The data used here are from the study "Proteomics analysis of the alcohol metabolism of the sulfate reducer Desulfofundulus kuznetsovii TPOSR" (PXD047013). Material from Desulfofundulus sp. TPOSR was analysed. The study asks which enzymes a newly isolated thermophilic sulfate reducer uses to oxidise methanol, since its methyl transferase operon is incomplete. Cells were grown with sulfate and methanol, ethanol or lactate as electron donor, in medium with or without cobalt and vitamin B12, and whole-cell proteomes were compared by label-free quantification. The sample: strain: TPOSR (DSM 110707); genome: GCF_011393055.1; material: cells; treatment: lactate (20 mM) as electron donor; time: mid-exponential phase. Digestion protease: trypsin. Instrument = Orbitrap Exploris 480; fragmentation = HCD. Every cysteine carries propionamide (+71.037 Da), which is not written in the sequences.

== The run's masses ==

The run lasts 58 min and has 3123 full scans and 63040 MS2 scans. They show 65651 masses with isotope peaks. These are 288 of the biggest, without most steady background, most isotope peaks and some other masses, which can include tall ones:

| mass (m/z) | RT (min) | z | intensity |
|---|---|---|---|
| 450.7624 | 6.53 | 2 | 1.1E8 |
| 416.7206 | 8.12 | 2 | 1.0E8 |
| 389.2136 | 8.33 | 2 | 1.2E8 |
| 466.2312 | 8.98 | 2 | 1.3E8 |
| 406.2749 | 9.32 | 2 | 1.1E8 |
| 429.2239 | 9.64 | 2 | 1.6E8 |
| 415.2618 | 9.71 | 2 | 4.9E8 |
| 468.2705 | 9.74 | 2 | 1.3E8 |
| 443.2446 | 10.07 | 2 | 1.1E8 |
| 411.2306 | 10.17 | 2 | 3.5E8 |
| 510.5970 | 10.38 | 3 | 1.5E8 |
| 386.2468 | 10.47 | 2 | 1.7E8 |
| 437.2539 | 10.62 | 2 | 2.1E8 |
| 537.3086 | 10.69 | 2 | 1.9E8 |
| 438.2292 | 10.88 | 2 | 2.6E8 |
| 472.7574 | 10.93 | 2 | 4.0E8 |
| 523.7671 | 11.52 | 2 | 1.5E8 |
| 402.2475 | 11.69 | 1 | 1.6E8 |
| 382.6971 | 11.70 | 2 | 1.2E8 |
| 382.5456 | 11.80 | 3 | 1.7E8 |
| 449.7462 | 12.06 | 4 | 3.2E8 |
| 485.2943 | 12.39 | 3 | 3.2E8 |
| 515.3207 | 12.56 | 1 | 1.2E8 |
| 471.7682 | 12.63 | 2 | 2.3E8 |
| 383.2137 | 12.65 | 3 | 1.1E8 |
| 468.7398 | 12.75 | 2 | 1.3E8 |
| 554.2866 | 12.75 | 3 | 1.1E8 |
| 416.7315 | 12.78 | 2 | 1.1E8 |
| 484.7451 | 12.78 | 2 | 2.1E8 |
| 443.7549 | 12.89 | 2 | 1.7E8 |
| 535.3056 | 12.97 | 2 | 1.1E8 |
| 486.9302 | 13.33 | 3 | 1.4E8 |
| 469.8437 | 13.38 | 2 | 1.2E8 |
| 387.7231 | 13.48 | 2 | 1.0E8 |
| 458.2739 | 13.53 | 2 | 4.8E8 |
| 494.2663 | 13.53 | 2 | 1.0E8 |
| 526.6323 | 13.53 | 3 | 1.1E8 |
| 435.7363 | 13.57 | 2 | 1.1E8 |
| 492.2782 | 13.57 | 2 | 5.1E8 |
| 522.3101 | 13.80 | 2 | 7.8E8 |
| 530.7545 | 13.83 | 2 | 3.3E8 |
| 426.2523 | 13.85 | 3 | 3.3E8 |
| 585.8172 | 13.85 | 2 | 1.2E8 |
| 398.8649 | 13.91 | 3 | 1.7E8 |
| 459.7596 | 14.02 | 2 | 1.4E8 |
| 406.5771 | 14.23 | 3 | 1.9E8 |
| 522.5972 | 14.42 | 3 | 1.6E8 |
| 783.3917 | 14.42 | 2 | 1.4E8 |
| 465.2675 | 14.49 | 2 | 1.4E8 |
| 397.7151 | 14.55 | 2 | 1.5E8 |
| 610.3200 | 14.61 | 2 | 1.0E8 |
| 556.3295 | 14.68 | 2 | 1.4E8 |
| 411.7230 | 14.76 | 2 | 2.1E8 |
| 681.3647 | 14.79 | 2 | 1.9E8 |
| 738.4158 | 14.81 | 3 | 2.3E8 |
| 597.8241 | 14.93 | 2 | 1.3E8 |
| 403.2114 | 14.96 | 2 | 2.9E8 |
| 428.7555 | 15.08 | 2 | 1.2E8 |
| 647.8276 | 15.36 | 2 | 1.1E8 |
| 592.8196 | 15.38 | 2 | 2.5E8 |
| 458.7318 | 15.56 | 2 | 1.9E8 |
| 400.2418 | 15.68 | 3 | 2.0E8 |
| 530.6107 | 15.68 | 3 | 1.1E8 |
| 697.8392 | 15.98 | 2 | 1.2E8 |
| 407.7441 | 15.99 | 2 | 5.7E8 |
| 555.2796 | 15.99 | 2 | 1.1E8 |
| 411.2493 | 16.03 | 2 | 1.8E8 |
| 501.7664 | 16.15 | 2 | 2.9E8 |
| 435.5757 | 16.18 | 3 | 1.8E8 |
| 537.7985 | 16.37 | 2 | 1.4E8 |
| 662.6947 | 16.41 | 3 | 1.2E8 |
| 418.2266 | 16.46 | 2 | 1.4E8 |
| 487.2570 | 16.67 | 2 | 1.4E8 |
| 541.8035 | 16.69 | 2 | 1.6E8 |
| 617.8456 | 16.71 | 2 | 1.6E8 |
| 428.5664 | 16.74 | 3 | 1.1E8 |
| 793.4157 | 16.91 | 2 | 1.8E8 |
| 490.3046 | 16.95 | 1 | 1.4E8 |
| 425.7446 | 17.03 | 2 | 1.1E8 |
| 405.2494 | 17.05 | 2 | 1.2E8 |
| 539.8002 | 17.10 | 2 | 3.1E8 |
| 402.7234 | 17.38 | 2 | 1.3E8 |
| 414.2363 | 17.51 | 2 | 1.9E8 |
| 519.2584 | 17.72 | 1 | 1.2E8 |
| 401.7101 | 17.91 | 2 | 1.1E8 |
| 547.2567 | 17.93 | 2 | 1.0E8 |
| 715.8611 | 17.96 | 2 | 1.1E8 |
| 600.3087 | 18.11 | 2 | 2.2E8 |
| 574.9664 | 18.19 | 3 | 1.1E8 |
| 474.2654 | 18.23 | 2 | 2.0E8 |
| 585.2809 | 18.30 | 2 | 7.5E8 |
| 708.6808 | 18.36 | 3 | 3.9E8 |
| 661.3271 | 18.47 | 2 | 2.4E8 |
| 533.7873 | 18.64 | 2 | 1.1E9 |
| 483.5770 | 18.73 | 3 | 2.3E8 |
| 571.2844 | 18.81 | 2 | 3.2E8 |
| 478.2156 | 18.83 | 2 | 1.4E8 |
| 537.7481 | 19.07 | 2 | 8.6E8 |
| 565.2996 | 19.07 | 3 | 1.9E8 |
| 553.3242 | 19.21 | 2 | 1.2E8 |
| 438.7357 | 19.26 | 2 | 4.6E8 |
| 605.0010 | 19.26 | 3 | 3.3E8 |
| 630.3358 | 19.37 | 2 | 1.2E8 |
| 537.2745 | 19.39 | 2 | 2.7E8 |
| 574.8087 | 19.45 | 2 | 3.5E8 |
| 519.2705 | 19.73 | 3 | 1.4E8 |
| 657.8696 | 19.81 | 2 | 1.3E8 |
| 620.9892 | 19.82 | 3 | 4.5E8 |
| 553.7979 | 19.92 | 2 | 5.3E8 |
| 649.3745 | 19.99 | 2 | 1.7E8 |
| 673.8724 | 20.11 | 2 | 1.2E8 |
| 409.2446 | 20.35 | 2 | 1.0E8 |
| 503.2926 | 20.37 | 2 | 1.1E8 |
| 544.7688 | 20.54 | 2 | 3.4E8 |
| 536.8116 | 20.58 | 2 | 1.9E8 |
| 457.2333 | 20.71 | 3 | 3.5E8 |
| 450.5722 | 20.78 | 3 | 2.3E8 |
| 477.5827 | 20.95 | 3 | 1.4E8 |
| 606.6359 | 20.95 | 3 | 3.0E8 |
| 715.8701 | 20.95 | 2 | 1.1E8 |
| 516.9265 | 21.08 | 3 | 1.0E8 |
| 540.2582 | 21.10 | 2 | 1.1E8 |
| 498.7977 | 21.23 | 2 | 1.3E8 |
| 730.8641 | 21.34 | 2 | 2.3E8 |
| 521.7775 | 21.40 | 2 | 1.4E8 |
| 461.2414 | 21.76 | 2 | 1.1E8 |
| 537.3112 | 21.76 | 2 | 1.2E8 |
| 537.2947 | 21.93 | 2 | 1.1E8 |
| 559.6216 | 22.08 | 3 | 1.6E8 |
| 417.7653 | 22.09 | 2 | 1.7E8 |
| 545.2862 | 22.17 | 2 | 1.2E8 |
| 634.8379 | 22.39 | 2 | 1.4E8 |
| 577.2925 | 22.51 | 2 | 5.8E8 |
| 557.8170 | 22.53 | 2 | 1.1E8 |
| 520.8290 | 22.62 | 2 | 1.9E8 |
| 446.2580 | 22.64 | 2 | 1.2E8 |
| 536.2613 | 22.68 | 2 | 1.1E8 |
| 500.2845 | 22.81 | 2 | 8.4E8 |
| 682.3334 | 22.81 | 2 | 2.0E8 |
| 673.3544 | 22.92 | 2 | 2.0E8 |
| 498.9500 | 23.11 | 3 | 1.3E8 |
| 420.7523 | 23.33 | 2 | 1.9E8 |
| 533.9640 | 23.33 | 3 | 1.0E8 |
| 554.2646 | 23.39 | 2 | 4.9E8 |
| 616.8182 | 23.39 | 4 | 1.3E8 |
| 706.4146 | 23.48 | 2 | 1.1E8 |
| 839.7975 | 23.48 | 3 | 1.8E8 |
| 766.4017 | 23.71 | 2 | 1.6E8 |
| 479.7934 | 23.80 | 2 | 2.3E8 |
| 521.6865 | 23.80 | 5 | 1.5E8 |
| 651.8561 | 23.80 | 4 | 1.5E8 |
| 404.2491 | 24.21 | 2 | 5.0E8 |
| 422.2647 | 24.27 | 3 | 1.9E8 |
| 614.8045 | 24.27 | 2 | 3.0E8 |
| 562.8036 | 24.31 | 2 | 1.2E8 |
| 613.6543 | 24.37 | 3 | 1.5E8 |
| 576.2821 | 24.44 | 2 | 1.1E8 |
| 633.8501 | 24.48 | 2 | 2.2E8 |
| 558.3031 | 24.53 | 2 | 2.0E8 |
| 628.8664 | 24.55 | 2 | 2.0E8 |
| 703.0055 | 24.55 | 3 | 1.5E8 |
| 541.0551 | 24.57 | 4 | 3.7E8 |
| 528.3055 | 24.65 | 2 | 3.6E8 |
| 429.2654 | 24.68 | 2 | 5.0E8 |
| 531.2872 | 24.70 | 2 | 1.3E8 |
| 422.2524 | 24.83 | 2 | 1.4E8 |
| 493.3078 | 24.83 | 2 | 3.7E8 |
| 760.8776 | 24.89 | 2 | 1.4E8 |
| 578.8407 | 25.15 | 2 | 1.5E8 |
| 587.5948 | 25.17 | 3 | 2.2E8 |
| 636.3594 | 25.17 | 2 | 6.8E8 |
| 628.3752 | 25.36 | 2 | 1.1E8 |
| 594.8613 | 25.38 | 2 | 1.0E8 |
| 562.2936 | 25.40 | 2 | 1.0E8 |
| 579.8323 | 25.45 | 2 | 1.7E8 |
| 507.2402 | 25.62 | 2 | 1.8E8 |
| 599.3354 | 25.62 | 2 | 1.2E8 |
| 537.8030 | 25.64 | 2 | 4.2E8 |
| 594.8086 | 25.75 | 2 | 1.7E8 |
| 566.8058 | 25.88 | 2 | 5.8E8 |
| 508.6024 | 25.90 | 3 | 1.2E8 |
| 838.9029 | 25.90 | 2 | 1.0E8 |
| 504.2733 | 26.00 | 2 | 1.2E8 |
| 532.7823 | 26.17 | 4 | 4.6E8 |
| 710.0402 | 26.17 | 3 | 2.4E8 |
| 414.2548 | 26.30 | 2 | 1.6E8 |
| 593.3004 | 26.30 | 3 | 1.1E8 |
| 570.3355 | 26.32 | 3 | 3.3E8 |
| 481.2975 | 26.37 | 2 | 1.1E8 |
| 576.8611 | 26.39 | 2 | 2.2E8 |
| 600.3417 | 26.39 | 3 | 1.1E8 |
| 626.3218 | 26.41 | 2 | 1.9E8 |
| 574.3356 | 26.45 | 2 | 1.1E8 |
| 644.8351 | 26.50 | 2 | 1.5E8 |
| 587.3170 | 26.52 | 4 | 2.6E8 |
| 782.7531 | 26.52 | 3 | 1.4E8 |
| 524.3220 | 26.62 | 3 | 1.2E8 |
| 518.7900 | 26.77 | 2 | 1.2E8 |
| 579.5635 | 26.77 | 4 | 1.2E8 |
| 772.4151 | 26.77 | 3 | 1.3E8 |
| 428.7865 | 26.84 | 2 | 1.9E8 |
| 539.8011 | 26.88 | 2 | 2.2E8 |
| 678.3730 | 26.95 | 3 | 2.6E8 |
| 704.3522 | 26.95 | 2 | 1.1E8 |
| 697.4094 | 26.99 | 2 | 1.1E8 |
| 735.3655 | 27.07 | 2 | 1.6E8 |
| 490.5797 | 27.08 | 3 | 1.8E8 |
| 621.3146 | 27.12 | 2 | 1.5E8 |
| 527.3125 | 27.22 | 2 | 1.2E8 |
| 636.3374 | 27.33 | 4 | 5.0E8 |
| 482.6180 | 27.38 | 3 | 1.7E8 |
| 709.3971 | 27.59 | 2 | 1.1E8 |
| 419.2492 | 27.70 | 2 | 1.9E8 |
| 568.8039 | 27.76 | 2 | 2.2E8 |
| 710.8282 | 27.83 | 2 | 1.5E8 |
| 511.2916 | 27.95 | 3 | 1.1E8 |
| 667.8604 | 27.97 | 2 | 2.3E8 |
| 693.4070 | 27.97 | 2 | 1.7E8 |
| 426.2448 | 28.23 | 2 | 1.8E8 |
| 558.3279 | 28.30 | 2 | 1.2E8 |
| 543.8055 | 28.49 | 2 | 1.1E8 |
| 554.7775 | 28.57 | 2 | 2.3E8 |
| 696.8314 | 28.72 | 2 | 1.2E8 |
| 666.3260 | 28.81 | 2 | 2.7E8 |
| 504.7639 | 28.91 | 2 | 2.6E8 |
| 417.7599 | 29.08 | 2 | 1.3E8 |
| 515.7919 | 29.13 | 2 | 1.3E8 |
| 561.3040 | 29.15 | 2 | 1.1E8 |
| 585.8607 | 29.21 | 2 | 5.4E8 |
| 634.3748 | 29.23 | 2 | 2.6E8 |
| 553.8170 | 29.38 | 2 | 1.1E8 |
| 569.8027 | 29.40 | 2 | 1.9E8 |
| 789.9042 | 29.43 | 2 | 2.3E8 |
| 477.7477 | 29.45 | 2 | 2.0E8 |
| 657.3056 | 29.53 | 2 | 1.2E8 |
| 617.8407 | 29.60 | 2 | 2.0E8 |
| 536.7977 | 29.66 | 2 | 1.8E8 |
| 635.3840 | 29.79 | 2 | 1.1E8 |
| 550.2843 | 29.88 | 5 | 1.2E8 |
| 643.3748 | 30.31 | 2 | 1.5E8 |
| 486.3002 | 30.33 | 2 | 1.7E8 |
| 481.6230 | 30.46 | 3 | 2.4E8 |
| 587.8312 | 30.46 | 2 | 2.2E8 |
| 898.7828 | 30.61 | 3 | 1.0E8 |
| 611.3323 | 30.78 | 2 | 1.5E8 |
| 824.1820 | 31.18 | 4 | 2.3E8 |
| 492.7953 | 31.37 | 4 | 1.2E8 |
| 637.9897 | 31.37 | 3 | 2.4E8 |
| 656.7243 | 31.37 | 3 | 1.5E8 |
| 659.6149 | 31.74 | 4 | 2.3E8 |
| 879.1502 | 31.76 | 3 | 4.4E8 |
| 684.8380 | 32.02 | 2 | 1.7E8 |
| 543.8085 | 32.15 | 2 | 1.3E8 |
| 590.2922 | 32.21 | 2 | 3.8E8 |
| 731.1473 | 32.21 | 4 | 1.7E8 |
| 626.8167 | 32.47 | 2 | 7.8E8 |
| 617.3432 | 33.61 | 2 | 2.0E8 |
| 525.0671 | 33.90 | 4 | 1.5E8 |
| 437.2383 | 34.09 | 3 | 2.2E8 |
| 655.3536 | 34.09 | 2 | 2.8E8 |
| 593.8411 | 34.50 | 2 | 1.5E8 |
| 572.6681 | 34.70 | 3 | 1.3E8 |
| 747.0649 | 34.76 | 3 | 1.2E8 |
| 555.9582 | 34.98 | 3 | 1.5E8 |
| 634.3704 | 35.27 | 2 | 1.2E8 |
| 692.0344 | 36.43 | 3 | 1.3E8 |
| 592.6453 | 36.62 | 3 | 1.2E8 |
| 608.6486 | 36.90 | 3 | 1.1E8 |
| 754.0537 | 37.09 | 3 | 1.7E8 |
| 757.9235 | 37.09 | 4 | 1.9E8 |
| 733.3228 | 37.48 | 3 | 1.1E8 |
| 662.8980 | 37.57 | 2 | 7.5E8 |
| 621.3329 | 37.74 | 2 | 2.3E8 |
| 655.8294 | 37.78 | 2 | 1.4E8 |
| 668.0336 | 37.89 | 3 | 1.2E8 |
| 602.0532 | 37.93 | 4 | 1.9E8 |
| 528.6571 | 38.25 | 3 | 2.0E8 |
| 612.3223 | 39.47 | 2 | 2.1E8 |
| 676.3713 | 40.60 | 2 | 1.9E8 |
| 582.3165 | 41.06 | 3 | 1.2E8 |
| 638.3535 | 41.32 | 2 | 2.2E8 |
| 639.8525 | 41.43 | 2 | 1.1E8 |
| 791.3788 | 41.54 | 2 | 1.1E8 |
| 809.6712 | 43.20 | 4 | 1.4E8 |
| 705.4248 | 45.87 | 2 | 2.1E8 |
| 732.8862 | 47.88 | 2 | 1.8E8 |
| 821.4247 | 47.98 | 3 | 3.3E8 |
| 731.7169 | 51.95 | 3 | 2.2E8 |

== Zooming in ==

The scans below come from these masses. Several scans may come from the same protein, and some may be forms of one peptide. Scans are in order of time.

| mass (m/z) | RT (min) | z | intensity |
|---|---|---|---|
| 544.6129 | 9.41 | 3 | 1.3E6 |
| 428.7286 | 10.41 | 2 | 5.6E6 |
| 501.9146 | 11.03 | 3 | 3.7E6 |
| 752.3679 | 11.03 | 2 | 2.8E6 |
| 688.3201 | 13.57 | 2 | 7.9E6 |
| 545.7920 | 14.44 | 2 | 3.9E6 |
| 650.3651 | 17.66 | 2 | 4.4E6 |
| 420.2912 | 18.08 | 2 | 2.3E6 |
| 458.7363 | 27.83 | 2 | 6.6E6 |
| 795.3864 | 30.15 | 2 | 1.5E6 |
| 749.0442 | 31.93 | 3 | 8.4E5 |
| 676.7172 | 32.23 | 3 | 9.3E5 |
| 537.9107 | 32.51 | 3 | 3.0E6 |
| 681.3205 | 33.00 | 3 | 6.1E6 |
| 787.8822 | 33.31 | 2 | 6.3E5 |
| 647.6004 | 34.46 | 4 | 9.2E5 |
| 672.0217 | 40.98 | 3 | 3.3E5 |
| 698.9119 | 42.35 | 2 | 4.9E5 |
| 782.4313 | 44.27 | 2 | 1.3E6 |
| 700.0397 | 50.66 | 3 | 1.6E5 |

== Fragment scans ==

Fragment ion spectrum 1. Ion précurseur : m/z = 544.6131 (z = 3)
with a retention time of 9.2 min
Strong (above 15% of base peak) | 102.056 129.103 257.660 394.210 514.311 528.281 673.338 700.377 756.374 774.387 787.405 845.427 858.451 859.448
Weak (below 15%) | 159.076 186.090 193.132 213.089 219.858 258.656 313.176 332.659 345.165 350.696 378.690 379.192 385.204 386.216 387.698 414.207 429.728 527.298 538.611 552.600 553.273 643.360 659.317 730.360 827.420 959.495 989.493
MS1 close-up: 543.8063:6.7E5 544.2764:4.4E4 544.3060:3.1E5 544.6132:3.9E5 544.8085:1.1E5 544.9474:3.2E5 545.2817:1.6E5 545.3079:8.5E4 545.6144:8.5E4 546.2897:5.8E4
Peak identities: 514.311 = y4, 257.660 = y4++, 643.360 = y5 +E, 700.377 = y6 +G, 350.696 = y6++, 787.405 = y7 +S, 394.210 = y7++, 858.451 = y8 +A, 429.728 = y8++, 959.495 = y9 +T, 673.338 = b6, 774.387 = b7 +T, 387.698 = b7++, 845.427 = b8 +A, 989.493 = b10 +SG, 129.103 = y1-H2O, 313.176 = y5-H2O++, 385.204 = y7-H2O++, 756.374 = b7-H2O, 378.690 = b7-H2O++, 827.420 = b8-H2O, 414.207 = b8-H2O++, 538.611 = precursor-H2O+++, 159.076 = int AS, 102.056 = imm. E, 859.448 = y8 iso1
Peptide call: KACGIETASGEPNRK
Estimated probability: 90%
Other contenders: nothing close

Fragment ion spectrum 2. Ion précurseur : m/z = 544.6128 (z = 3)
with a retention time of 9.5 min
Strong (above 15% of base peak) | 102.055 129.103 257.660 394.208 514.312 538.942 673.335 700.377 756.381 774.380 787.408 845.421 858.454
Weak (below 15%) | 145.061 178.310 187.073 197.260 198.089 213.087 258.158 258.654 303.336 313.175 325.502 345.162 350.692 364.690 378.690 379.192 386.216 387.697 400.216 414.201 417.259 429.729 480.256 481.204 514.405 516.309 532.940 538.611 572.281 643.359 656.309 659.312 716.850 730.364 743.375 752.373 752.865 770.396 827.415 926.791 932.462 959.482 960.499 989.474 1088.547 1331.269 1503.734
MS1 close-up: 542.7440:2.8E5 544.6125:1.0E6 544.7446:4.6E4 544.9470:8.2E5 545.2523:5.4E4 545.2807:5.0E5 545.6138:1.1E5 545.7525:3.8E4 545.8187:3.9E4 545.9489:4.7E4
Same precursor as scan 1 and at about the same time. The peaks in common include that scan's y5, y6, y6++, y7, y7++, y8, y8++ and y9.
Peak identities: 417.259 = y3 +NRK, 514.312 = y4 +P, 257.660 = y4++, 643.359 = y5 +E, 700.377 = y6 +G, 350.692 = y6++, 787.408 = y7 +S, 394.208 = y7++, 858.454 = y8 +A, 429.729 = y8++, 959.482 = y9 +T, 480.256 = y9++, 1088.547 = y10 +E, 716.850 = y13++ +CGI, 1503.734 = y14 +A, 752.373 = y14++, 673.335 = b6, 774.380 = b7 +T, 387.697 = b7++, 845.421 = b8 +A, 932.462 = b9 +S, 989.474 = b10 +G, 743.375 = b14++, 129.103 = y1-H2O, 313.175 = y5-H2O++, 770.396 = y7-NH3, 656.309 = b6-NH3, 756.381 = b7-H2O, 378.690 = b7-H2O++, 827.415 = b8-H2O, 538.611 = precursor-H2O+++, 538.942 = precursor-NH3+++, 145.061 = int SG, 187.073 = int GE, 345.162 = int CGI, 102.055 = imm. E
Peptide call: KACGIETASGEPNRK
Estimated probability: 99%
Other contenders: nothing close

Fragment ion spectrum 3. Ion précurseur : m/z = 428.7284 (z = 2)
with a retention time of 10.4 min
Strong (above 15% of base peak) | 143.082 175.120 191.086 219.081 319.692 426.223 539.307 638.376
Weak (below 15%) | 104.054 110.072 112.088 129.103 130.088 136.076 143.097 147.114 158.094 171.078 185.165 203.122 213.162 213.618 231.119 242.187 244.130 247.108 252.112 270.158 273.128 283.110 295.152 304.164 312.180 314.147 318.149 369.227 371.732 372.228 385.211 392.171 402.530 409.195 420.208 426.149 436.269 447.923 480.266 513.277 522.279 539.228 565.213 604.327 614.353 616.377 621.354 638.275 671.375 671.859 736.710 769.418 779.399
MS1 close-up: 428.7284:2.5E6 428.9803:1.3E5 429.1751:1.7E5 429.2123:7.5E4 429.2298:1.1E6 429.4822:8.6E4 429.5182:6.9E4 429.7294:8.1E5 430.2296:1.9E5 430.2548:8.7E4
Peak identities: 175.120 = y1 +R, 312.180 = y2 +H, 426.223 = y3 +N, 539.307 = y4 +I, 270.158 = y4++, 638.376 = y5 +V, 319.692 = y5++, 769.418 = y6 +M, 385.211 = y6++, 219.081 = b2 +SM, 318.149 = b3 +V, 158.094 = y1-NH3, 295.152 = y2-NH3, 409.195 = y3-NH3, 522.279 = y4-NH3, 621.354 = y5-NH3, 191.086 = a2, 185.165 = int VI-CO, 203.122 = int MV-CO, 213.162 = int VI, 231.119 = int MV, 252.112 = int NH, 104.054 = imm. M, 110.072 = imm. H, 112.088 = imm. R-NH3
Peptide call: SMVINHR
Estimated probability: 99%
Other contenders: nothing close

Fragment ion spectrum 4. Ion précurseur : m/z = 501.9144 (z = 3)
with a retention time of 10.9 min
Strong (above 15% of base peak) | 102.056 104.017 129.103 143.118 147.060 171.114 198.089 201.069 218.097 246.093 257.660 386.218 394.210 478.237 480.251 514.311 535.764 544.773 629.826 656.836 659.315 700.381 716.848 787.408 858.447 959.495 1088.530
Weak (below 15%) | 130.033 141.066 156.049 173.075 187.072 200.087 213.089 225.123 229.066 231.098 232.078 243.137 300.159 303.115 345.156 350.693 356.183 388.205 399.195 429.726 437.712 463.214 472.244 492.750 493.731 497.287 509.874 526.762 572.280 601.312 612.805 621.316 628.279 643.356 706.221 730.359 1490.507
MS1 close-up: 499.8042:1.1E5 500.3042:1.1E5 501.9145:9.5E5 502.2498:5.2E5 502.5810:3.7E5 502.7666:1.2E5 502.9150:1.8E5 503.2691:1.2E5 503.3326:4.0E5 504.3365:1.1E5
Relative to scan 2, the neutral mass is about 128.10 Da lighter. Recurring here: scan 2's y7, y7++, y8, y8++, y9, y9++, y10 and y13++.
Peak identities: 514.311 = y4, 257.660 = y4++, 643.356 = y5 +E, 700.381 = y6 +G, 350.693 = y6++, 787.408 = y7 +S, 394.210 = y7++, 858.447 = y8 +A, 429.726 = y8++, 959.495 = y9 +T, 480.251 = y9++, 1088.530 = y10 +E, 544.773 = y10++, 601.312 = y11++ +I, 629.826 = y12++ +G, 716.848 = y13++ +C, 478.237 = y13+++, 246.093 = b2 +AC, 303.115 = b3 +G, 129.103 = y1-H2O, 497.287 = y4-NH3, 535.764 = y10-H2O++, 621.316 = y12-NH3++, 628.279 = b6-H2O, 218.097 = a2, 143.118 = int GI-CO, 171.114 = int GI, 187.072 = int GE, 213.089 = int ET-H2O, 225.123 = int IE-H2O, 231.098 = int ET, 232.078 = int CG, 243.137 = int IE, 300.159 = int GIE, 102.056 = imm. E
Peptide call: ACGIETASGEPNRK
Estimated probability: 99%
Other contenders: nothing close

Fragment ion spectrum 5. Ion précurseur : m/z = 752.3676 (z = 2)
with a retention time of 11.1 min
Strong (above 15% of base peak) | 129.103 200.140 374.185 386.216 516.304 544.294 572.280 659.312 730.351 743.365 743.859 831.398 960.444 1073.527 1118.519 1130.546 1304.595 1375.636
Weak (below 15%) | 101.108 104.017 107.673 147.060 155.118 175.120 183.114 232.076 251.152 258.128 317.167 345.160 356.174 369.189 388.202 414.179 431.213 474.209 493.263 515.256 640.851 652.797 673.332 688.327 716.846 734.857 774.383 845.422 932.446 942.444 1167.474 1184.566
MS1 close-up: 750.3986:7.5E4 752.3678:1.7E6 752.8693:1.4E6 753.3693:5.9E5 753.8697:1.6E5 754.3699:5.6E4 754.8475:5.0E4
Compared with scan 2, this peptide measures about 128.10 Da lighter. Recurring here: that scan's b6, b7, b8 and b9. Shifted by that mass: scan 2's y4 to 386.216 (y3 here), y5 to 515.256 (y4 here), y6 to 572.280 (y5 here), y7 to 659.312 (y6 here), y8 to 730.351 (y7 here).
Peak identities: 175.120 = y1 +R, 386.216 = y3 +PN, 515.256 = y4 +E, 572.280 = y5 +G, 659.312 = y6 +S, 730.351 = y7 +A, 831.398 = y8 +T, 960.444 = y9 +E, 1073.527 = y10 +I, 1130.546 = y11 +G, 1304.595 = y12 +C, 652.797 = y12++, 1375.636 = y13 +A, 688.327 = y13++, 200.140 = b2 +KA, 374.185 = b3 +C, 431.213 = b4 +G, 544.294 = b5 +I, 673.332 = b6 +E, 774.383 = b7 +T, 845.422 = b8 +A, 932.446 = b9 +S, 1118.519 = b11 +GE, 369.189 = y3-NH3, 183.114 = b2-NH3, 356.174 = b3-H2O, 414.179 = b4-NH3, 101.108 = a1, 743.365 = precursor-H2O++, 743.859 = precursor-NH3++, 232.076 = int CG, 345.160 = int CGI
Peptide call: KACGIETASGEPNR
Estimated probability: 99%
Other contenders: nothing close

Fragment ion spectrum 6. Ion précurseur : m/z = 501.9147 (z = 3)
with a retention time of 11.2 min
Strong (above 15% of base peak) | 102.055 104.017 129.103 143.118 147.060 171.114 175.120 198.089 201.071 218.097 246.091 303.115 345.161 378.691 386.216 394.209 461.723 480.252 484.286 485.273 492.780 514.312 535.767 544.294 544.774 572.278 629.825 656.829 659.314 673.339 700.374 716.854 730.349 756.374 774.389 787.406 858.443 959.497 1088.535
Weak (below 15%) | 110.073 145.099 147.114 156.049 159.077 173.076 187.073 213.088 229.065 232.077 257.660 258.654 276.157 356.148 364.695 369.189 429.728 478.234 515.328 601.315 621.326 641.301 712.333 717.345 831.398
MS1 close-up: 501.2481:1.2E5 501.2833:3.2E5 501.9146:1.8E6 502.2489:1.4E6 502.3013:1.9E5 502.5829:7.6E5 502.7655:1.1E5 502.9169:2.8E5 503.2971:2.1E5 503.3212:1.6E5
The same precursor as scan 4 and at about the same time. Recurring here: scan 4's y9, y9++, y10, y10++, y11++, y12++, y13++ and y13+++.
Peak identities: 147.114 = y1 +K, 514.312 = y4 +PNR, 257.660 = y4++, 700.374 = y6 +GE, 787.406 = y7 +S, 394.209 = y7++, 858.443 = y8 +A, 429.728 = y8++, 959.497 = y9 +T, 480.252 = y9++, 1088.535 = y10 +E, 544.774 = y10++, 601.315 = y11++ +I, 629.825 = y12++ +G, 716.854 = y13++ +C, 478.234 = y13+++, 246.091 = b2 +AC, 303.115 = b3 +G, 129.103 = y1-H2O, 535.767 = y10-H2O++, 218.097 = a2, 345.161 = int CGI, 102.055 = imm. E
Peptide call: ACGIETASGEPNRK
Estimated probability: 99%
Other contenders: nothing close

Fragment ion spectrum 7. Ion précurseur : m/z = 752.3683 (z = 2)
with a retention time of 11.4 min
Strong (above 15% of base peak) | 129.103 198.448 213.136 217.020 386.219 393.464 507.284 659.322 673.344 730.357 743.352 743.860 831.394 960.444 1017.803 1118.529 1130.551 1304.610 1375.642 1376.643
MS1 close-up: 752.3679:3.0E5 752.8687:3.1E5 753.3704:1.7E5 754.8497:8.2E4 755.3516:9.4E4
Same precursor as scan 5 and at about the same time. Shared peaks include that scan's y3, y6, y7, y8, y9, y11, y12 and y13.
Peak identities: 386.219 = y3 +PNR, 659.322 = y6 +SGE, 730.357 = y7 +A, 831.394 = y8 +T, 960.444 = y9 +E, 1130.551 = y11 +GI, 1304.610 = y12 +C, 1375.642 = y13 +A, 673.344 = b6, 1118.529 = b11, 743.352 = precursor-H2O++, 743.860 = precursor-NH3++, 1376.643 = y13 iso1
Peptide call: KACGIETASGEPNR
Estimated probability: 99%
Other contenders: nothing close

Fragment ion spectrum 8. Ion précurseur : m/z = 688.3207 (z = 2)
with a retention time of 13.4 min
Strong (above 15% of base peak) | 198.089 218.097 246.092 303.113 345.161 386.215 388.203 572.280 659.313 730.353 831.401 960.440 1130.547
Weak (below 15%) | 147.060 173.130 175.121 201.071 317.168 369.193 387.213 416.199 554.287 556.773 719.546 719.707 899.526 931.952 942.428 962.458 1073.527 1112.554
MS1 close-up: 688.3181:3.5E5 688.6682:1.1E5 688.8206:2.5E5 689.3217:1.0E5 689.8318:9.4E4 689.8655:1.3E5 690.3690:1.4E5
Against scan 5, this peptide measures about 128.09 Da lighter. The peaks in common include scan 5's y3, y5, y6, y7, y8, y9, y10 and y11. Moved by the same mass: scan 5's b3 to 246.092 (b2 here), b4 to 303.113 (b3 here), b5 to 416.199 (b4 here).
Peak identities: 175.121 = y1 +R, 386.215 = y3 +PN, 572.280 = y5 +GE, 659.313 = y6 +S, 730.353 = y7 +A, 831.401 = y8 +T, 960.440 = y9 +E, 1073.527 = y10 +I, 1130.547 = y11 +G, 246.092 = b2 +AC, 303.113 = b3 +G, 416.199 = b4 +I, 369.193 = y3-NH3, 942.428 = y9-H2O, 1112.554 = y11-H2O, 556.773 = y11-H2O++, 218.097 = a2, 388.203 = a4, 345.161 = int CGI
Peptide call: ACGIETASGEPNR
Estimated probability: 99%
Other contenders: nothing close

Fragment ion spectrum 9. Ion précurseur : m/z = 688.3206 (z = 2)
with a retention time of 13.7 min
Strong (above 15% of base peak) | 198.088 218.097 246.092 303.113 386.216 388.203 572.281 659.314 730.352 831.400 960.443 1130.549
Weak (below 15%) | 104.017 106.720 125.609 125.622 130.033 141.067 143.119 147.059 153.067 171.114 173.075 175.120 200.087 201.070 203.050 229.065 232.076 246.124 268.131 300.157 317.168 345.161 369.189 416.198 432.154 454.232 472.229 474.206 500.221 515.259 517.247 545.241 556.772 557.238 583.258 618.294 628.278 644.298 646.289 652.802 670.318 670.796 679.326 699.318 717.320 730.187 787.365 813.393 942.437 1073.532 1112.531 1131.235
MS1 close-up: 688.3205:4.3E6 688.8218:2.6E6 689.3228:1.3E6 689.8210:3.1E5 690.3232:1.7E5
The same precursor as scan 8 and at about the same time. The peaks in common include that scan's y3, y5, y6, y7, y8, y9, y10 and y11.
Peak identities: 175.120 = y1 +R, 386.216 = y3 +PN, 515.259 = y4 +E, 572.281 = y5 +G, 659.314 = y6 +S, 730.352 = y7 +A, 831.400 = y8 +T, 960.443 = y9 +E, 1073.532 = y10 +I, 1130.549 = y11 +G, 652.802 = y12++ +C, 246.092 = b2 +AC, 303.113 = b3 +G, 416.198 = b4 +I, 545.241 = b5 +E, 646.289 = b6 +T, 369.189 = y3-NH3, 813.393 = y8-H2O, 942.437 = y9-H2O, 1112.531 = y11-H2O, 556.772 = y11-H2O++, 628.278 = b6-H2O, 699.318 = b7-H2O, 218.097 = a2, 388.203 = a4, 517.247 = a5, 618.294 = a6, 143.119 = int GI-CO, 171.114 = int GI, 232.076 = int CG, 300.157 = int GIE, 345.161 = int CGI, 474.206 = int CGIE
Peptide call: ACGIETASGEPNR
Estimated probability: 99%
Other contenders: nothing close

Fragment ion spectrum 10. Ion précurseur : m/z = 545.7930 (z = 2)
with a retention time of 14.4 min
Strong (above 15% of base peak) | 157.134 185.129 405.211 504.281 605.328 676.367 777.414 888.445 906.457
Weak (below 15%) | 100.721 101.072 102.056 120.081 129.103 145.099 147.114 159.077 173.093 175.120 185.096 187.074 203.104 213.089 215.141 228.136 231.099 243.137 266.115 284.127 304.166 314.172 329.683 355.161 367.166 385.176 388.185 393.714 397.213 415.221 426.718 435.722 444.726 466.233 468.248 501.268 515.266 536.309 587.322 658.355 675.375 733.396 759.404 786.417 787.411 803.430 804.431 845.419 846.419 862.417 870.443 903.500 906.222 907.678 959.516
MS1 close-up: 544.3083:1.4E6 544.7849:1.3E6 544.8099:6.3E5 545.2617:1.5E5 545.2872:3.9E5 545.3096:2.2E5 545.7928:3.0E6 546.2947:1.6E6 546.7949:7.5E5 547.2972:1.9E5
Peak identities: 175.120 = y1 +R, 304.166 = y2 +E, 405.211 = y3 +T, 504.281 = y4 +V, 605.328 = y5 +T, 676.367 = y6 +A, 777.414 = y7 +T, 906.457 = y8 +E, 185.129 = b2 +AI, 314.172 = b3 +E, 415.221 = b4 +T, 388.185 = y3-NH3, 587.322 = y5-H2O, 658.355 = y6-H2O, 329.683 = y6-H2O++, 759.404 = y7-H2O, 888.445 = y8-H2O, 444.726 = y8-H2O++, 501.268 = y9-H2O++, 397.213 = b4-H2O, 468.248 = b5-H2O, 157.134 = a2, 145.099 = int TA-CO, 173.093 = int TA, 203.104 = int ET-CO, 213.089 = int ET-H2O, 215.141 = int IE-CO, 231.099 = int ET, 243.137 = int IE, 102.056 = imm. E
Peptide call: AIETATVTER
Estimated probability: 99%
Other contenders: nothing close

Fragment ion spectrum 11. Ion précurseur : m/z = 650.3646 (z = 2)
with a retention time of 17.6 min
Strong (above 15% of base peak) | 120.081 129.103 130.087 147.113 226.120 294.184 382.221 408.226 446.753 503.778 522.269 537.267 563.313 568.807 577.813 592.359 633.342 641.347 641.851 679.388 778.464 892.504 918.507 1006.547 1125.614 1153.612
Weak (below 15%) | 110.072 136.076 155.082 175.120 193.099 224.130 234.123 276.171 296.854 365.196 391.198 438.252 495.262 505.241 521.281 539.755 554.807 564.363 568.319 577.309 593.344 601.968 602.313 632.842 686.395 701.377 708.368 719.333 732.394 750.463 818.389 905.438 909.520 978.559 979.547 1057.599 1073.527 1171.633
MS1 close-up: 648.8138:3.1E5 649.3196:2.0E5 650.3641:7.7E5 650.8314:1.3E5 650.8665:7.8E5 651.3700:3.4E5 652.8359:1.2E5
Peak identities: 147.113 = y1 +K, 294.184 = y2 +F, 408.226 = y3 +N, 522.269 = y4 +N, 708.368 = y6 +SV, 918.507 = y8 +PI, 226.120 = b2 +PQ, 382.221 = b3 +R, 592.359 = b5 +PI, 679.388 = b6 +S, 778.464 = b7 +V, 892.504 = b8 +N, 446.753 = b8++, 1006.547 = b9 +N, 503.778 = b9++, 1153.612 = b10 +F, 577.309 = b10++, 129.103 = y1-H2O, 130.087 = y1-NH3, 276.171 = y2-H2O, 391.198 = y3-NH3, 505.241 = y4-NH3, 365.196 = b3-NH3, 495.262 = b9-NH3++, 564.363 = a5, 750.463 = a7, 1125.614 = a10, 641.851 = precursor-NH3++, 120.081 = imm. F
Peptide call: PQRPISVNNFK
Estimated probability: 99%
Other contenders: nothing close

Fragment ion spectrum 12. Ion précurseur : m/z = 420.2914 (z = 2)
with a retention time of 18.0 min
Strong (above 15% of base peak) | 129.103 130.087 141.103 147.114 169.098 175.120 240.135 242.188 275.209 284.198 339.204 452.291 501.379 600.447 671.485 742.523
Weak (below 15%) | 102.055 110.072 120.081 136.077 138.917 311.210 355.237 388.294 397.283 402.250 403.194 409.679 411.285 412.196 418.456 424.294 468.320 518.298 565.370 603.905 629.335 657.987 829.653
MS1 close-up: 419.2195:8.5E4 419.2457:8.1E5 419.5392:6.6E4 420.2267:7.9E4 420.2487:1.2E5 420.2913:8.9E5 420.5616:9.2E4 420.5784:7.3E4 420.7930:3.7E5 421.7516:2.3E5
Peak identities: 147.114 = y1 +K, 275.209 = y2 +K, 388.294 = y3 +L, 501.379 = y4 +L, 600.447 = y5 +V, 671.485 = y6 +A, 742.523 = y7 +A, 169.098 = b2 +PA, 240.135 = b3 +A, 339.204 = b4 +V, 452.291 = b5 +L, 565.370 = b6 +L, 129.103 = y1-H2O, 130.087 = y1-NH3, 141.103 = a2, 311.210 = a4, 424.294 = a5, 411.285 = precursor-H2O++, 242.188 = int LK, 284.198 = int AVL, 355.237 = int AAVL, 397.283 = int AVLL
Peptide call: PAAVLLKK
Estimated probability: 99%
Other contenders: nothing close

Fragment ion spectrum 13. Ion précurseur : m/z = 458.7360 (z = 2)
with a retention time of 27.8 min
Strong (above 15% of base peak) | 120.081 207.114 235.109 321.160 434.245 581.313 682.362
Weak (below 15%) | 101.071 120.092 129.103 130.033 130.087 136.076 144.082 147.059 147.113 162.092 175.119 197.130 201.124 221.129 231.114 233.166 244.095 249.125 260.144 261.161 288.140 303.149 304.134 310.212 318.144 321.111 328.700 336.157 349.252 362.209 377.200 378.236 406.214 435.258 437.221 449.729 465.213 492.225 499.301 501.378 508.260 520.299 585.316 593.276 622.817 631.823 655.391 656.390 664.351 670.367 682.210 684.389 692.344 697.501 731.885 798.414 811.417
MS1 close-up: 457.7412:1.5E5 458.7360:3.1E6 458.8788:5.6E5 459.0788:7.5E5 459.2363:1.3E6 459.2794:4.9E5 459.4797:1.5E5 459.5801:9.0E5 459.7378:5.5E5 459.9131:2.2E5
Peak identities: 147.113 = y1 +K, 321.160 = y2 +C, 434.245 = y3 +I, 581.313 = y4 +F, 682.362 = y5 +T, 235.109 = b2 +SF, 336.157 = b3 +T, 129.103 = y1-H2O, 130.087 = y1-NH3, 303.149 = y2-H2O, 304.134 = y2-NH3, 664.351 = y5-H2O, 811.417 = y6-H2O, 406.214 = y6-H2O++, 318.144 = b3-H2O, 465.213 = b4-H2O, 207.114 = a2, 449.729 = precursor-H2O++, 221.129 = int FT-CO, 231.114 = int FT-H2O, 233.166 = int FI-CO, 249.125 = int FT, 260.144 = int IC-CO, 261.161 = int FI, 288.140 = int IC, 362.209 = int TFI, 120.081 = imm. F
Peptide call: SFTFICK
Estimated probability: 99%
Other contenders: nothing close
Probable second peptide in the scan: LWREVVTDMAR/3 at m/z 459.25, with 175.119 = y1, 377.200 = y3, 492.225 = y4, 585.316 = b4, 593.276 = y5, 684.389 = b5, 692.344 = y6

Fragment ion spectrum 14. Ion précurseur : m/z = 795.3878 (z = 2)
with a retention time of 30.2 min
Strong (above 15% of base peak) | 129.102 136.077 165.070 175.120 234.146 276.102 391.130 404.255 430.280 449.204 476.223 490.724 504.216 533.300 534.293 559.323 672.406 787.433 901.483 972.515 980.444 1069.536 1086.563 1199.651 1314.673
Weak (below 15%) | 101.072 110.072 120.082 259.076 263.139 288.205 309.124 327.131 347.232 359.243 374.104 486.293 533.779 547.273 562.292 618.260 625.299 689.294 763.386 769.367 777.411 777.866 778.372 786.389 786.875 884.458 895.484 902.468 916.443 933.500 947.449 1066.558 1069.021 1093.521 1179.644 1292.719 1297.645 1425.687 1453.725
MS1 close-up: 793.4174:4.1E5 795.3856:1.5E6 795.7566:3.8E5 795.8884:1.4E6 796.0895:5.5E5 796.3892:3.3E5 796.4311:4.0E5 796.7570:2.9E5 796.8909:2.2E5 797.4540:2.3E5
Peak identities: 175.120 = y1 +R, 288.205 = y2 +I, 359.243 = y3 +A, 430.280 = y4 +A, 559.323 = y5 +E, 672.406 = y6 +I, 787.433 = y7 +D, 901.483 = y8 +N, 972.515 = y9 +A, 1086.563 = y10 +N, 1199.651 = y11 +L, 1314.673 = y12 +D, 276.102 = b2 +M(+15.99)Q, 391.130 = b3 +D, 504.216 = b4 +L, 618.260 = b5 +N, 689.294 = b6 +A, 884.458 = y8-NH3, 1069.536 = y10-NH3, 1297.645 = y12-NH3, 259.076 = b2-NH3, 327.131 = b3-CH4SO, 374.104 = b3-NH3, 625.299 = b6-CH4SO, 476.223 = a4, 763.386 = precursor-CH4SO++, 786.389 = precursor-H2O++, 786.875 = precursor-NH3++, 101.072 = imm. Q
Peptide call: M(+15.99)QDLNANDIEAAIR
Estimated probability: 99%
Other contenders: nothing close

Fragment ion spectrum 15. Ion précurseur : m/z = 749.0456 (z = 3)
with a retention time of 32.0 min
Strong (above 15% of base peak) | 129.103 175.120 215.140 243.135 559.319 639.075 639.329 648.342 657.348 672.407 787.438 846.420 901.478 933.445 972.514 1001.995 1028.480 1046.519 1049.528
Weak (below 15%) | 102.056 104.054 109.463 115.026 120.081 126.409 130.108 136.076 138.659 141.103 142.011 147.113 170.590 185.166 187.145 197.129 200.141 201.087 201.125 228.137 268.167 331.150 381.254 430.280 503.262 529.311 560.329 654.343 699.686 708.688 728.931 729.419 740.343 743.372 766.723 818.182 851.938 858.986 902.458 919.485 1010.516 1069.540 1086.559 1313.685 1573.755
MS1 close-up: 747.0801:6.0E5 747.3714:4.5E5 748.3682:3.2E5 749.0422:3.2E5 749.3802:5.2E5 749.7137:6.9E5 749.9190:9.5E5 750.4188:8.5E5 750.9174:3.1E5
Relative to scan 14, the neutral mass is about 655.35 Da heavier. Recurring here: that scan's y1, y4, y5, y6, y7, y8, y9 and y10.
Peak identities: 175.120 = y1 +R, 430.280 = y4 +AAI, 559.319 = y5 +E, 672.407 = y6 +I, 787.438 = y7 +D, 901.478 = y8 +N, 972.514 = y9 +A, 1086.559 = y10 +N, 1573.755 = y14, 1001.995 = y18++, 243.135 = b2 +EI, 1069.540 = y10-NH3, 1049.528 = y19-H2O++, 654.343 = b6-H2O, 1028.480 = b9-H2O, 102.056 = a1, 215.140 = a2, 743.372 = precursor-NH3+++, 104.054 = imm. M
Peptide call: EIAETKMQDLNANDIEAAIR
Estimated probability: 99%
Other contenders: nothing close

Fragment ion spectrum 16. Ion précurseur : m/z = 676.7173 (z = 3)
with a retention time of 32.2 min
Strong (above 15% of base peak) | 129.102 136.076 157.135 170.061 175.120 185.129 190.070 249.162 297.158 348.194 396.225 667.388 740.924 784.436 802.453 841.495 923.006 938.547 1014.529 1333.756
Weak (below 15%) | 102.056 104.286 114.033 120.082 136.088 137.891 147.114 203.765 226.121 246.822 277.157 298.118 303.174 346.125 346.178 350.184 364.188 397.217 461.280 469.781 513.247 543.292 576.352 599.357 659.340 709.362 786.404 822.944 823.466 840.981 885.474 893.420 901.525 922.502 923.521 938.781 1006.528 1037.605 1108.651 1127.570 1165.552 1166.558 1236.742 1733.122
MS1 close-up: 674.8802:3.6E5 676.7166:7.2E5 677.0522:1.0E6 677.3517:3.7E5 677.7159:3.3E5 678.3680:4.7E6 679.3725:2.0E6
Peak identities: 175.120 = y1 +R, 599.357 = y5, 841.495 = y7 +NK, 938.547 = y8 +P, 469.781 = y8++, 1037.605 = y9 +V, 1108.651 = y10 +A, 1333.756 = y12 +PQ, 667.388 = y12++, 740.924 = y13++ +F, 784.436 = y14++ +S, 840.981 = y15++ +I, 922.502 = y16++ +Y, 185.129 = b2 +AI, 348.194 = b3 +Y, 461.280 = b4 +I, 157.135 = a2, 226.121 = int PQ, 249.162 = int IY-CO, 277.157 = int IY, 297.158 = int PQA, 346.178 = int YIS-H2O, 364.188 = int YIS, 396.225 = int PQAV, 120.082 = imm. F, 136.076 = imm. Y
Peptide call: AIYISFPQAVPNKPVIDR
Estimated probability: 99%
Other contenders: nothing close

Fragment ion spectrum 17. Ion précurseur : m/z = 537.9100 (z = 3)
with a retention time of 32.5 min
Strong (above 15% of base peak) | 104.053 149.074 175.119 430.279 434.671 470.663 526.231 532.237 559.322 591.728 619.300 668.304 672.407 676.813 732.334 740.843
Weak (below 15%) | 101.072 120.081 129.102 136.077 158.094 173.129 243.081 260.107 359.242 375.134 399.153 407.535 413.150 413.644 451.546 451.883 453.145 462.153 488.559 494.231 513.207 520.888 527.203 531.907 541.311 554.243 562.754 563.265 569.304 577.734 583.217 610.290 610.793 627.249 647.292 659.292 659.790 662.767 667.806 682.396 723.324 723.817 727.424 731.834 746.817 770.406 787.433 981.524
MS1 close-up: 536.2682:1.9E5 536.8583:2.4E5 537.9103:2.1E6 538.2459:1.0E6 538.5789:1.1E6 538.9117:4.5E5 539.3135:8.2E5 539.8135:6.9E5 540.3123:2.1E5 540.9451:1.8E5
Compared with scan 14, this peptide measures about 21.95 Da heavier. Recurring here: that scan's y1, y3, y4, y5 and y6.
Peak identities: 175.119 = y1 +R, 359.242 = y3 +AI, 430.279 = y4 +A, 559.322 = y5 +E, 672.407 = y6 +I, 562.754 = y10++, 619.300 = y11++ +L, 676.813 = y12++ +D, 451.546 = y12+++, 740.843 = y13++ +Q, 494.231 = y13+++, 260.107 = b2 +MQ, 375.134 = b3 +D, 158.094 = y1-NH3, 541.311 = y5-H2O, 554.243 = y10-NH3++, 610.290 = y11-H2O++, 667.806 = y12-H2O++, 668.304 = y12-NH3++, 731.834 = y13-H2O++, 732.334 = y13-NH3++, 243.081 = b2-NH3, 531.907 = precursor-H2O+++, 532.237 = precursor-NH3+++, 101.072 = imm. Q, 104.053 = imm. M, 451.883 = y12+++ iso1, 610.793 = y11-H2O++ iso1
Peptide call: MQDLNANDIEAAIR plus a calcium ion in place of two protons (+37.947 Da), site not determined
Estimated probability: 90%
Other contenders: nothing close

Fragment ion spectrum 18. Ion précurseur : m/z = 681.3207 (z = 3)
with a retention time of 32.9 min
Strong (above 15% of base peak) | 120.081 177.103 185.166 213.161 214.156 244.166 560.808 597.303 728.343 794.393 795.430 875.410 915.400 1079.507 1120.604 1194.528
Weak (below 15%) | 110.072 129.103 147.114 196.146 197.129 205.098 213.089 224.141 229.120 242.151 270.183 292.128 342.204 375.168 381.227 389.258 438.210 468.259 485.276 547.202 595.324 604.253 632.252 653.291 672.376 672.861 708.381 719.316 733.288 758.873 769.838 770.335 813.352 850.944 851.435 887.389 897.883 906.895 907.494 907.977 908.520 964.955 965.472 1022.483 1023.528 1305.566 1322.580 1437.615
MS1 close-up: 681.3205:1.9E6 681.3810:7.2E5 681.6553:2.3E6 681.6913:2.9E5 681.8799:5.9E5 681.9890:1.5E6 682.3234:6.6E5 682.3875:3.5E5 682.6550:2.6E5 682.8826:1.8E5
Peak identities: 147.114 = y1 +K, 244.166 = y2 +P, 381.227 = y3 +H, 468.259 = y4 +S, 597.303 = y5 +E, 728.343 = y6 +M, 875.410 = y7 +F, 438.210 = y7++, 1022.483 = y8 +F, 1079.507 = y9 +G, 1194.528 = y10 +D, 1322.580 = y11 +Q, 1437.615 = y12 +D, 719.316 = y12++, 769.838 = y13++ +T, 813.352 = y14++ +S, 915.400 = y16++ +GF, 213.161 = b2 +IV, 270.183 = b3 +G, 129.103 = y1-H2O, 1305.566 = y11-NH3, 653.291 = y11-NH3++, 906.895 = y16-NH3++, 185.166 = a2, 177.103 = int GF-CO, 205.098 = int GF, 110.072 = imm. H, 120.081 = imm. F, 770.335 = y13++ iso1
Peptide call: IVGFSTDQDGFFMESHPK
Estimated probability: 99%
Other contenders: nothing close

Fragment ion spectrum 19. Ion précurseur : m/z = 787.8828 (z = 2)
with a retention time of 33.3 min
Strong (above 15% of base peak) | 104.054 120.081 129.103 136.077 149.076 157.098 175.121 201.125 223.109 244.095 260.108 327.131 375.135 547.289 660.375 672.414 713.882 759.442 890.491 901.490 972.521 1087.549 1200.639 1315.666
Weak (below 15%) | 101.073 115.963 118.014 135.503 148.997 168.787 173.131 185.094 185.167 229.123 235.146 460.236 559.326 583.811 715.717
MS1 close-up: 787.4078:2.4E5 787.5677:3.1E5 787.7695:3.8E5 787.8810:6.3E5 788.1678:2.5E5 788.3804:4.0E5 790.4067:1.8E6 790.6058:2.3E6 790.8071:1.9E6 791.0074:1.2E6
Compared with scan 14, the neutral mass is about 15.01 Da lighter. Recurring here: that scan's y1, y5, y6, y8 and y9.
Peak identities: 175.121 = y1 +R, 559.326 = y5, 672.414 = y6 +I, 901.490 = y8 +ND, 972.521 = y9 +A, 1087.549 = y10 +N(+0.98), 1200.639 = y11 +L, 1315.666 = y12 +D, 260.108 = b2 +MQ, 375.135 = b3 +D, 201.125 = int DL-CO, 229.123 = int DL, 244.095 = int QD, 101.073 = imm. Q, 104.054 = imm. M
Peptide call: MQDLN(+0.98)ANDIEAAIR
Estimated probability: 99%
Other contenders: nothing close

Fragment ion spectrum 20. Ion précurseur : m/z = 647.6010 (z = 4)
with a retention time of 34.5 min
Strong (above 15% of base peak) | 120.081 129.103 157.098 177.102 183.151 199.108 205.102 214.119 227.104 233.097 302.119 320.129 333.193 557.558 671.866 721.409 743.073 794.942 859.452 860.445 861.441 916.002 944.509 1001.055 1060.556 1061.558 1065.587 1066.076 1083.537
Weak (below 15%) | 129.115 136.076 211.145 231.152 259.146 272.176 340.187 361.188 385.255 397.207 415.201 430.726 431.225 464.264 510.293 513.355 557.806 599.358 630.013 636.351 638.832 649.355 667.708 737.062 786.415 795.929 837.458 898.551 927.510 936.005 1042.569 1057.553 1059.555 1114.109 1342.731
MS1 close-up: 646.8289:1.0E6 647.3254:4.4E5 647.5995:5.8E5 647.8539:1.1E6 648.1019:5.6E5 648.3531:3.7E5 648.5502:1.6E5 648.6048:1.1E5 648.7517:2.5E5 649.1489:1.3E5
Peak identities: 272.176 = y2 +PR, 385.255 = y3 +L, 513.355 = y4 +K, 927.510 = y7 +NYH, 464.264 = y7++, 1042.569 = y8 +D, 636.351 = y10++ +TK, 1342.731 = y11 +A, 671.866 = y11++, 721.409 = y12++ +V, 794.942 = y13++ +F, 859.452 = y14++ +E, 916.002 = y15++ +I, 944.509 = y16++ +G, 630.013 = y16+++, 1001.055 = y17++ +L, 667.708 = y17+++, 1065.587 = y18++ +E, 1114.109 = y19++ +P, 743.073 = y19+++, 157.098 = b2 +GV, 214.119 = b3 +G, 361.188 = b4 +F, 786.415 = y13-NH3++, 936.005 = y16-NH3++, 129.103 = a2, 333.193 = a4, 183.151 = int LP-CO, 199.108 = int PE-CO, 211.145 = int LP, 227.104 = int PE, 340.187 = int PEL, 397.207 = int PELG, 510.293 = int PELGI, 120.081 = imm. F, 129.115 = imm. R, 136.076 = imm. Y
Peptide call: GVGFPELGIEFVATKDNYHKLPR
Estimated probability: 99%
Other contenders: nothing close

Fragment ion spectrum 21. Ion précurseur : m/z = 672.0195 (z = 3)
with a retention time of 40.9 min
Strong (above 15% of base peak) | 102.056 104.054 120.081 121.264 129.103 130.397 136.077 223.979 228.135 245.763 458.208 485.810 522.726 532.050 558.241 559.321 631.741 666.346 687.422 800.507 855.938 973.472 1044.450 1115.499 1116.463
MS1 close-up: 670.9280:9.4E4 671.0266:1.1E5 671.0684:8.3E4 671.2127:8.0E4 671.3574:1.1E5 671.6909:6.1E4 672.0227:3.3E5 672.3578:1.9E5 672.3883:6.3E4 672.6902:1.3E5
Peak identities: 559.321 = y5, 687.422 = y6 +K, 800.507 = y7 +L, 485.810 = y9++ +AV, 458.208 = b8++, 1044.450 = b9 +E, 522.726 = b9++, 1115.499 = b10 +A, 666.346 = precursor-NH3+++, 102.056 = imm. E, 104.054 = imm. M
Peptide call: NTRPEDMAEAVLKEALAR
Estimated probability: 90%
Other contenders: nothing close

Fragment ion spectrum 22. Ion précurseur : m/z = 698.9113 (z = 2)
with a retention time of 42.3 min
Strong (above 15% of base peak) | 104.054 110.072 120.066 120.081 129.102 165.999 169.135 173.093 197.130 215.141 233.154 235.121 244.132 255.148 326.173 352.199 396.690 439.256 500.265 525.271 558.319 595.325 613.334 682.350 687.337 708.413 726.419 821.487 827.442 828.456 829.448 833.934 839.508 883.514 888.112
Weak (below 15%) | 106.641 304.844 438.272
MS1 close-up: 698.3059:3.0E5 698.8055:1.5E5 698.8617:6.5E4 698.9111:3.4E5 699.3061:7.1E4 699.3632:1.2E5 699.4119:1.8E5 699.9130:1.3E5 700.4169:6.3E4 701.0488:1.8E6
Peak identities: 120.066 = y1 +T, 233.154 = y2 +I, 558.319 = y5 +PVE, 173.093 = b2 +TA, 244.132 = b3 +A, 613.334 = b7, 726.419 = b8 +I, 839.508 = b9 +I, 215.141 = y2-H2O, 595.325 = b7-H2O, 708.413 = b8-H2O, 821.487 = b9-H2O, 326.173 = int PVE, 439.256 = int IPVE
Peptide call: TAAQAGLIIPVEIT
Estimated probability: 99%
Other contenders: nothing close

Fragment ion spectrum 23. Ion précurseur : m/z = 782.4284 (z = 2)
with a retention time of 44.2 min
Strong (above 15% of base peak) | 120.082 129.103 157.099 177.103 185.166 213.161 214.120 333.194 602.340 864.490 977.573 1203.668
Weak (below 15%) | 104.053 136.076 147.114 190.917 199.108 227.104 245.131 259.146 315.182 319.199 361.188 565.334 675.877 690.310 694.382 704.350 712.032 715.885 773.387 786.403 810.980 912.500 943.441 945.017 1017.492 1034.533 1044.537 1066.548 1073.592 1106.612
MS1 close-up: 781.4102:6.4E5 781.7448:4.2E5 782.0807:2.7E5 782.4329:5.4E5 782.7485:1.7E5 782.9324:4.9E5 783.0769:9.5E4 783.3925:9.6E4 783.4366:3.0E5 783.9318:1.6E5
Compared with scan 20, the neutral mass is about 1023.53 Da lighter. Shared peaks include scan 20's b2, b3 and b4. Moved by the same mass, divided by the ion's charge: scan 20's y11 to 319.199 (y3 here), y19++ to 602.340 (y11++ here).
Peak identities: 147.114 = y1 +K, 319.199 = y3 +AT, 565.334 = y5 +FV, 694.382 = y6 +E, 864.490 = y8 +GI, 977.573 = y9 +L, 1106.612 = y10 +E, 1203.668 = y11 +P, 602.340 = y11++, 675.877 = y12++ +F, 157.099 = b2 +GV, 214.120 = b3 +G, 361.188 = b4 +F, 129.103 = a2, 333.194 = a4, 199.108 = int PE-CO, 227.104 = int PE, 245.131 = int FP, 120.082 = imm. F
Peptide call: GVGFPELGIEFVATK
Estimated probability: 99%
Other contenders: nothing close

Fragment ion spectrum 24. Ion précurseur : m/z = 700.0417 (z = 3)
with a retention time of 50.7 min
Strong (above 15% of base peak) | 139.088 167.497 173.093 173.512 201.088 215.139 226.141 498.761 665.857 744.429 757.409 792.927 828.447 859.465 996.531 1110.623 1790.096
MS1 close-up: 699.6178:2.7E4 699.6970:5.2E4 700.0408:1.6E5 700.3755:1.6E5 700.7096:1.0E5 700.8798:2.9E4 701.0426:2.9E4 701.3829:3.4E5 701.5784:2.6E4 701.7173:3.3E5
Peak identities: 744.429 = y7, 859.465 = y8 +D, 996.531 = y9 +H, 498.761 = y9++, 757.409 = y14++, 792.927 = y15++ +A, 828.447 = y16++ +A, 201.088 = b2 +EA, 173.093 = a2
Peptide call: EAELAAIAGYLHDIGNVVSR
Estimated probability: 90%
Other contenders: nothing close

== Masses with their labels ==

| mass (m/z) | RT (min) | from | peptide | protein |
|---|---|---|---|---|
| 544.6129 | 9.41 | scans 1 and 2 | KACGIETASGEPNRK | rplK |
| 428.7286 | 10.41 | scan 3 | SMVINHR | Tungsten cofactor oxidoreducase radical SAM maturase (A0A1M6IQS3) |
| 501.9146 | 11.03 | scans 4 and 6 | ACGIETASGEPNRK | rplK |
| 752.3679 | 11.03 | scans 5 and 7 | KACGIETASGEPNR | rplK |
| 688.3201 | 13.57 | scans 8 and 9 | ACGIETASGEPNR | rplK |
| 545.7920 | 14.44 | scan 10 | AIETATVTER | Heterodisulfide reductase subunit A (A0A1M6DHM5) |
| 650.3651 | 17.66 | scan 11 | PQRPISVNNFK | Tungsten cofactor oxidoreducase radical SAM maturase (A0A1M6IQS3) |
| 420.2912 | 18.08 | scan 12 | PAAVLLKK | rplK |
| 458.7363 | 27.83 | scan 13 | SFTFICK | rplK |
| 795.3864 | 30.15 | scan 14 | M(+15.99)QDLNANDIEAAIR | rplK |
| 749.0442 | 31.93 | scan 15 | EIAETKMQDLNANDIEAAIR | rplK |
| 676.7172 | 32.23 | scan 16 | AIYISFPQAVPNKPVIDR | Heterodisulfide reductase subunit A (A0A1M6DHM5) |
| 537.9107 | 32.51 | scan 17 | MQDLNANDIEAAIR and a calcium ion in place of two protons (+37.947 Da), position not fixed by the fragments | rplK |
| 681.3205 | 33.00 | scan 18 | IVGFSTDQDGFFMESHPK | Heterodisulfide reductase subunit A (A0A1M6DHM5) |
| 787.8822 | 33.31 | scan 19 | MQDLN(+0.98)ANDIEAAIR | rplK |
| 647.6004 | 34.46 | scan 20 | GVGFPELGIEFVATKDNYHKLPR | Tungsten cofactor oxidoreducase radical SAM maturase (A0A1M6IQS3) |
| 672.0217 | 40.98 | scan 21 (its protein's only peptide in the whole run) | NTRPEDMAEAVLKEALAR | Acetyl-CoA acetyltransferase (A0A1M6GSN5) (rests on one peptide) |
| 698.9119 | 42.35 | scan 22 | TAAQAGLIIPVEIT | rplK |
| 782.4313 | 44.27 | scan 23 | GVGFPELGIEFVATK | Tungsten cofactor oxidoreducase radical SAM maturase (A0A1M6IQS3) |
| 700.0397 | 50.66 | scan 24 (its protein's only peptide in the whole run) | EAELAAIAGYLHDIGNVVSR | Metal dependent phosphohydrolase (A0A1M6H7P5) (rests on one peptide) |

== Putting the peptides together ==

- Scans 1, 2, 4, 5, 6, 7, 8, 9, 12, 13, 14, 15, 17, 19 and 22: 9 peptides of Large ribosomal subunit protein uL11 (rplK, A0A1M6LZB5, Desulfofundulus thermosubterraneus). These scans cover residues 46-59, 65-71, 74-95 and 107-126 of its 142 residues.
- Scans 3, 11, 20 and 23: 4 peptides of Tungsten cofactor oxidoreducase radical SAM maturase (SAMN02745219_02400, A0A1M6IQS3, Desulfofundulus thermosubterraneus). These scans cover residues 3-13, 205-227 and 298-304 of its 404 residues.
- Scans 10, 16 and 18: 3 peptides of Heterodisulfide reductase subunit A (SAMN02745219_00919, A0A1M6DHM5, Desulfofundulus thermosubterraneus). These scans cover residues 71-88, 308-325 and 399-408 of its 460 residues.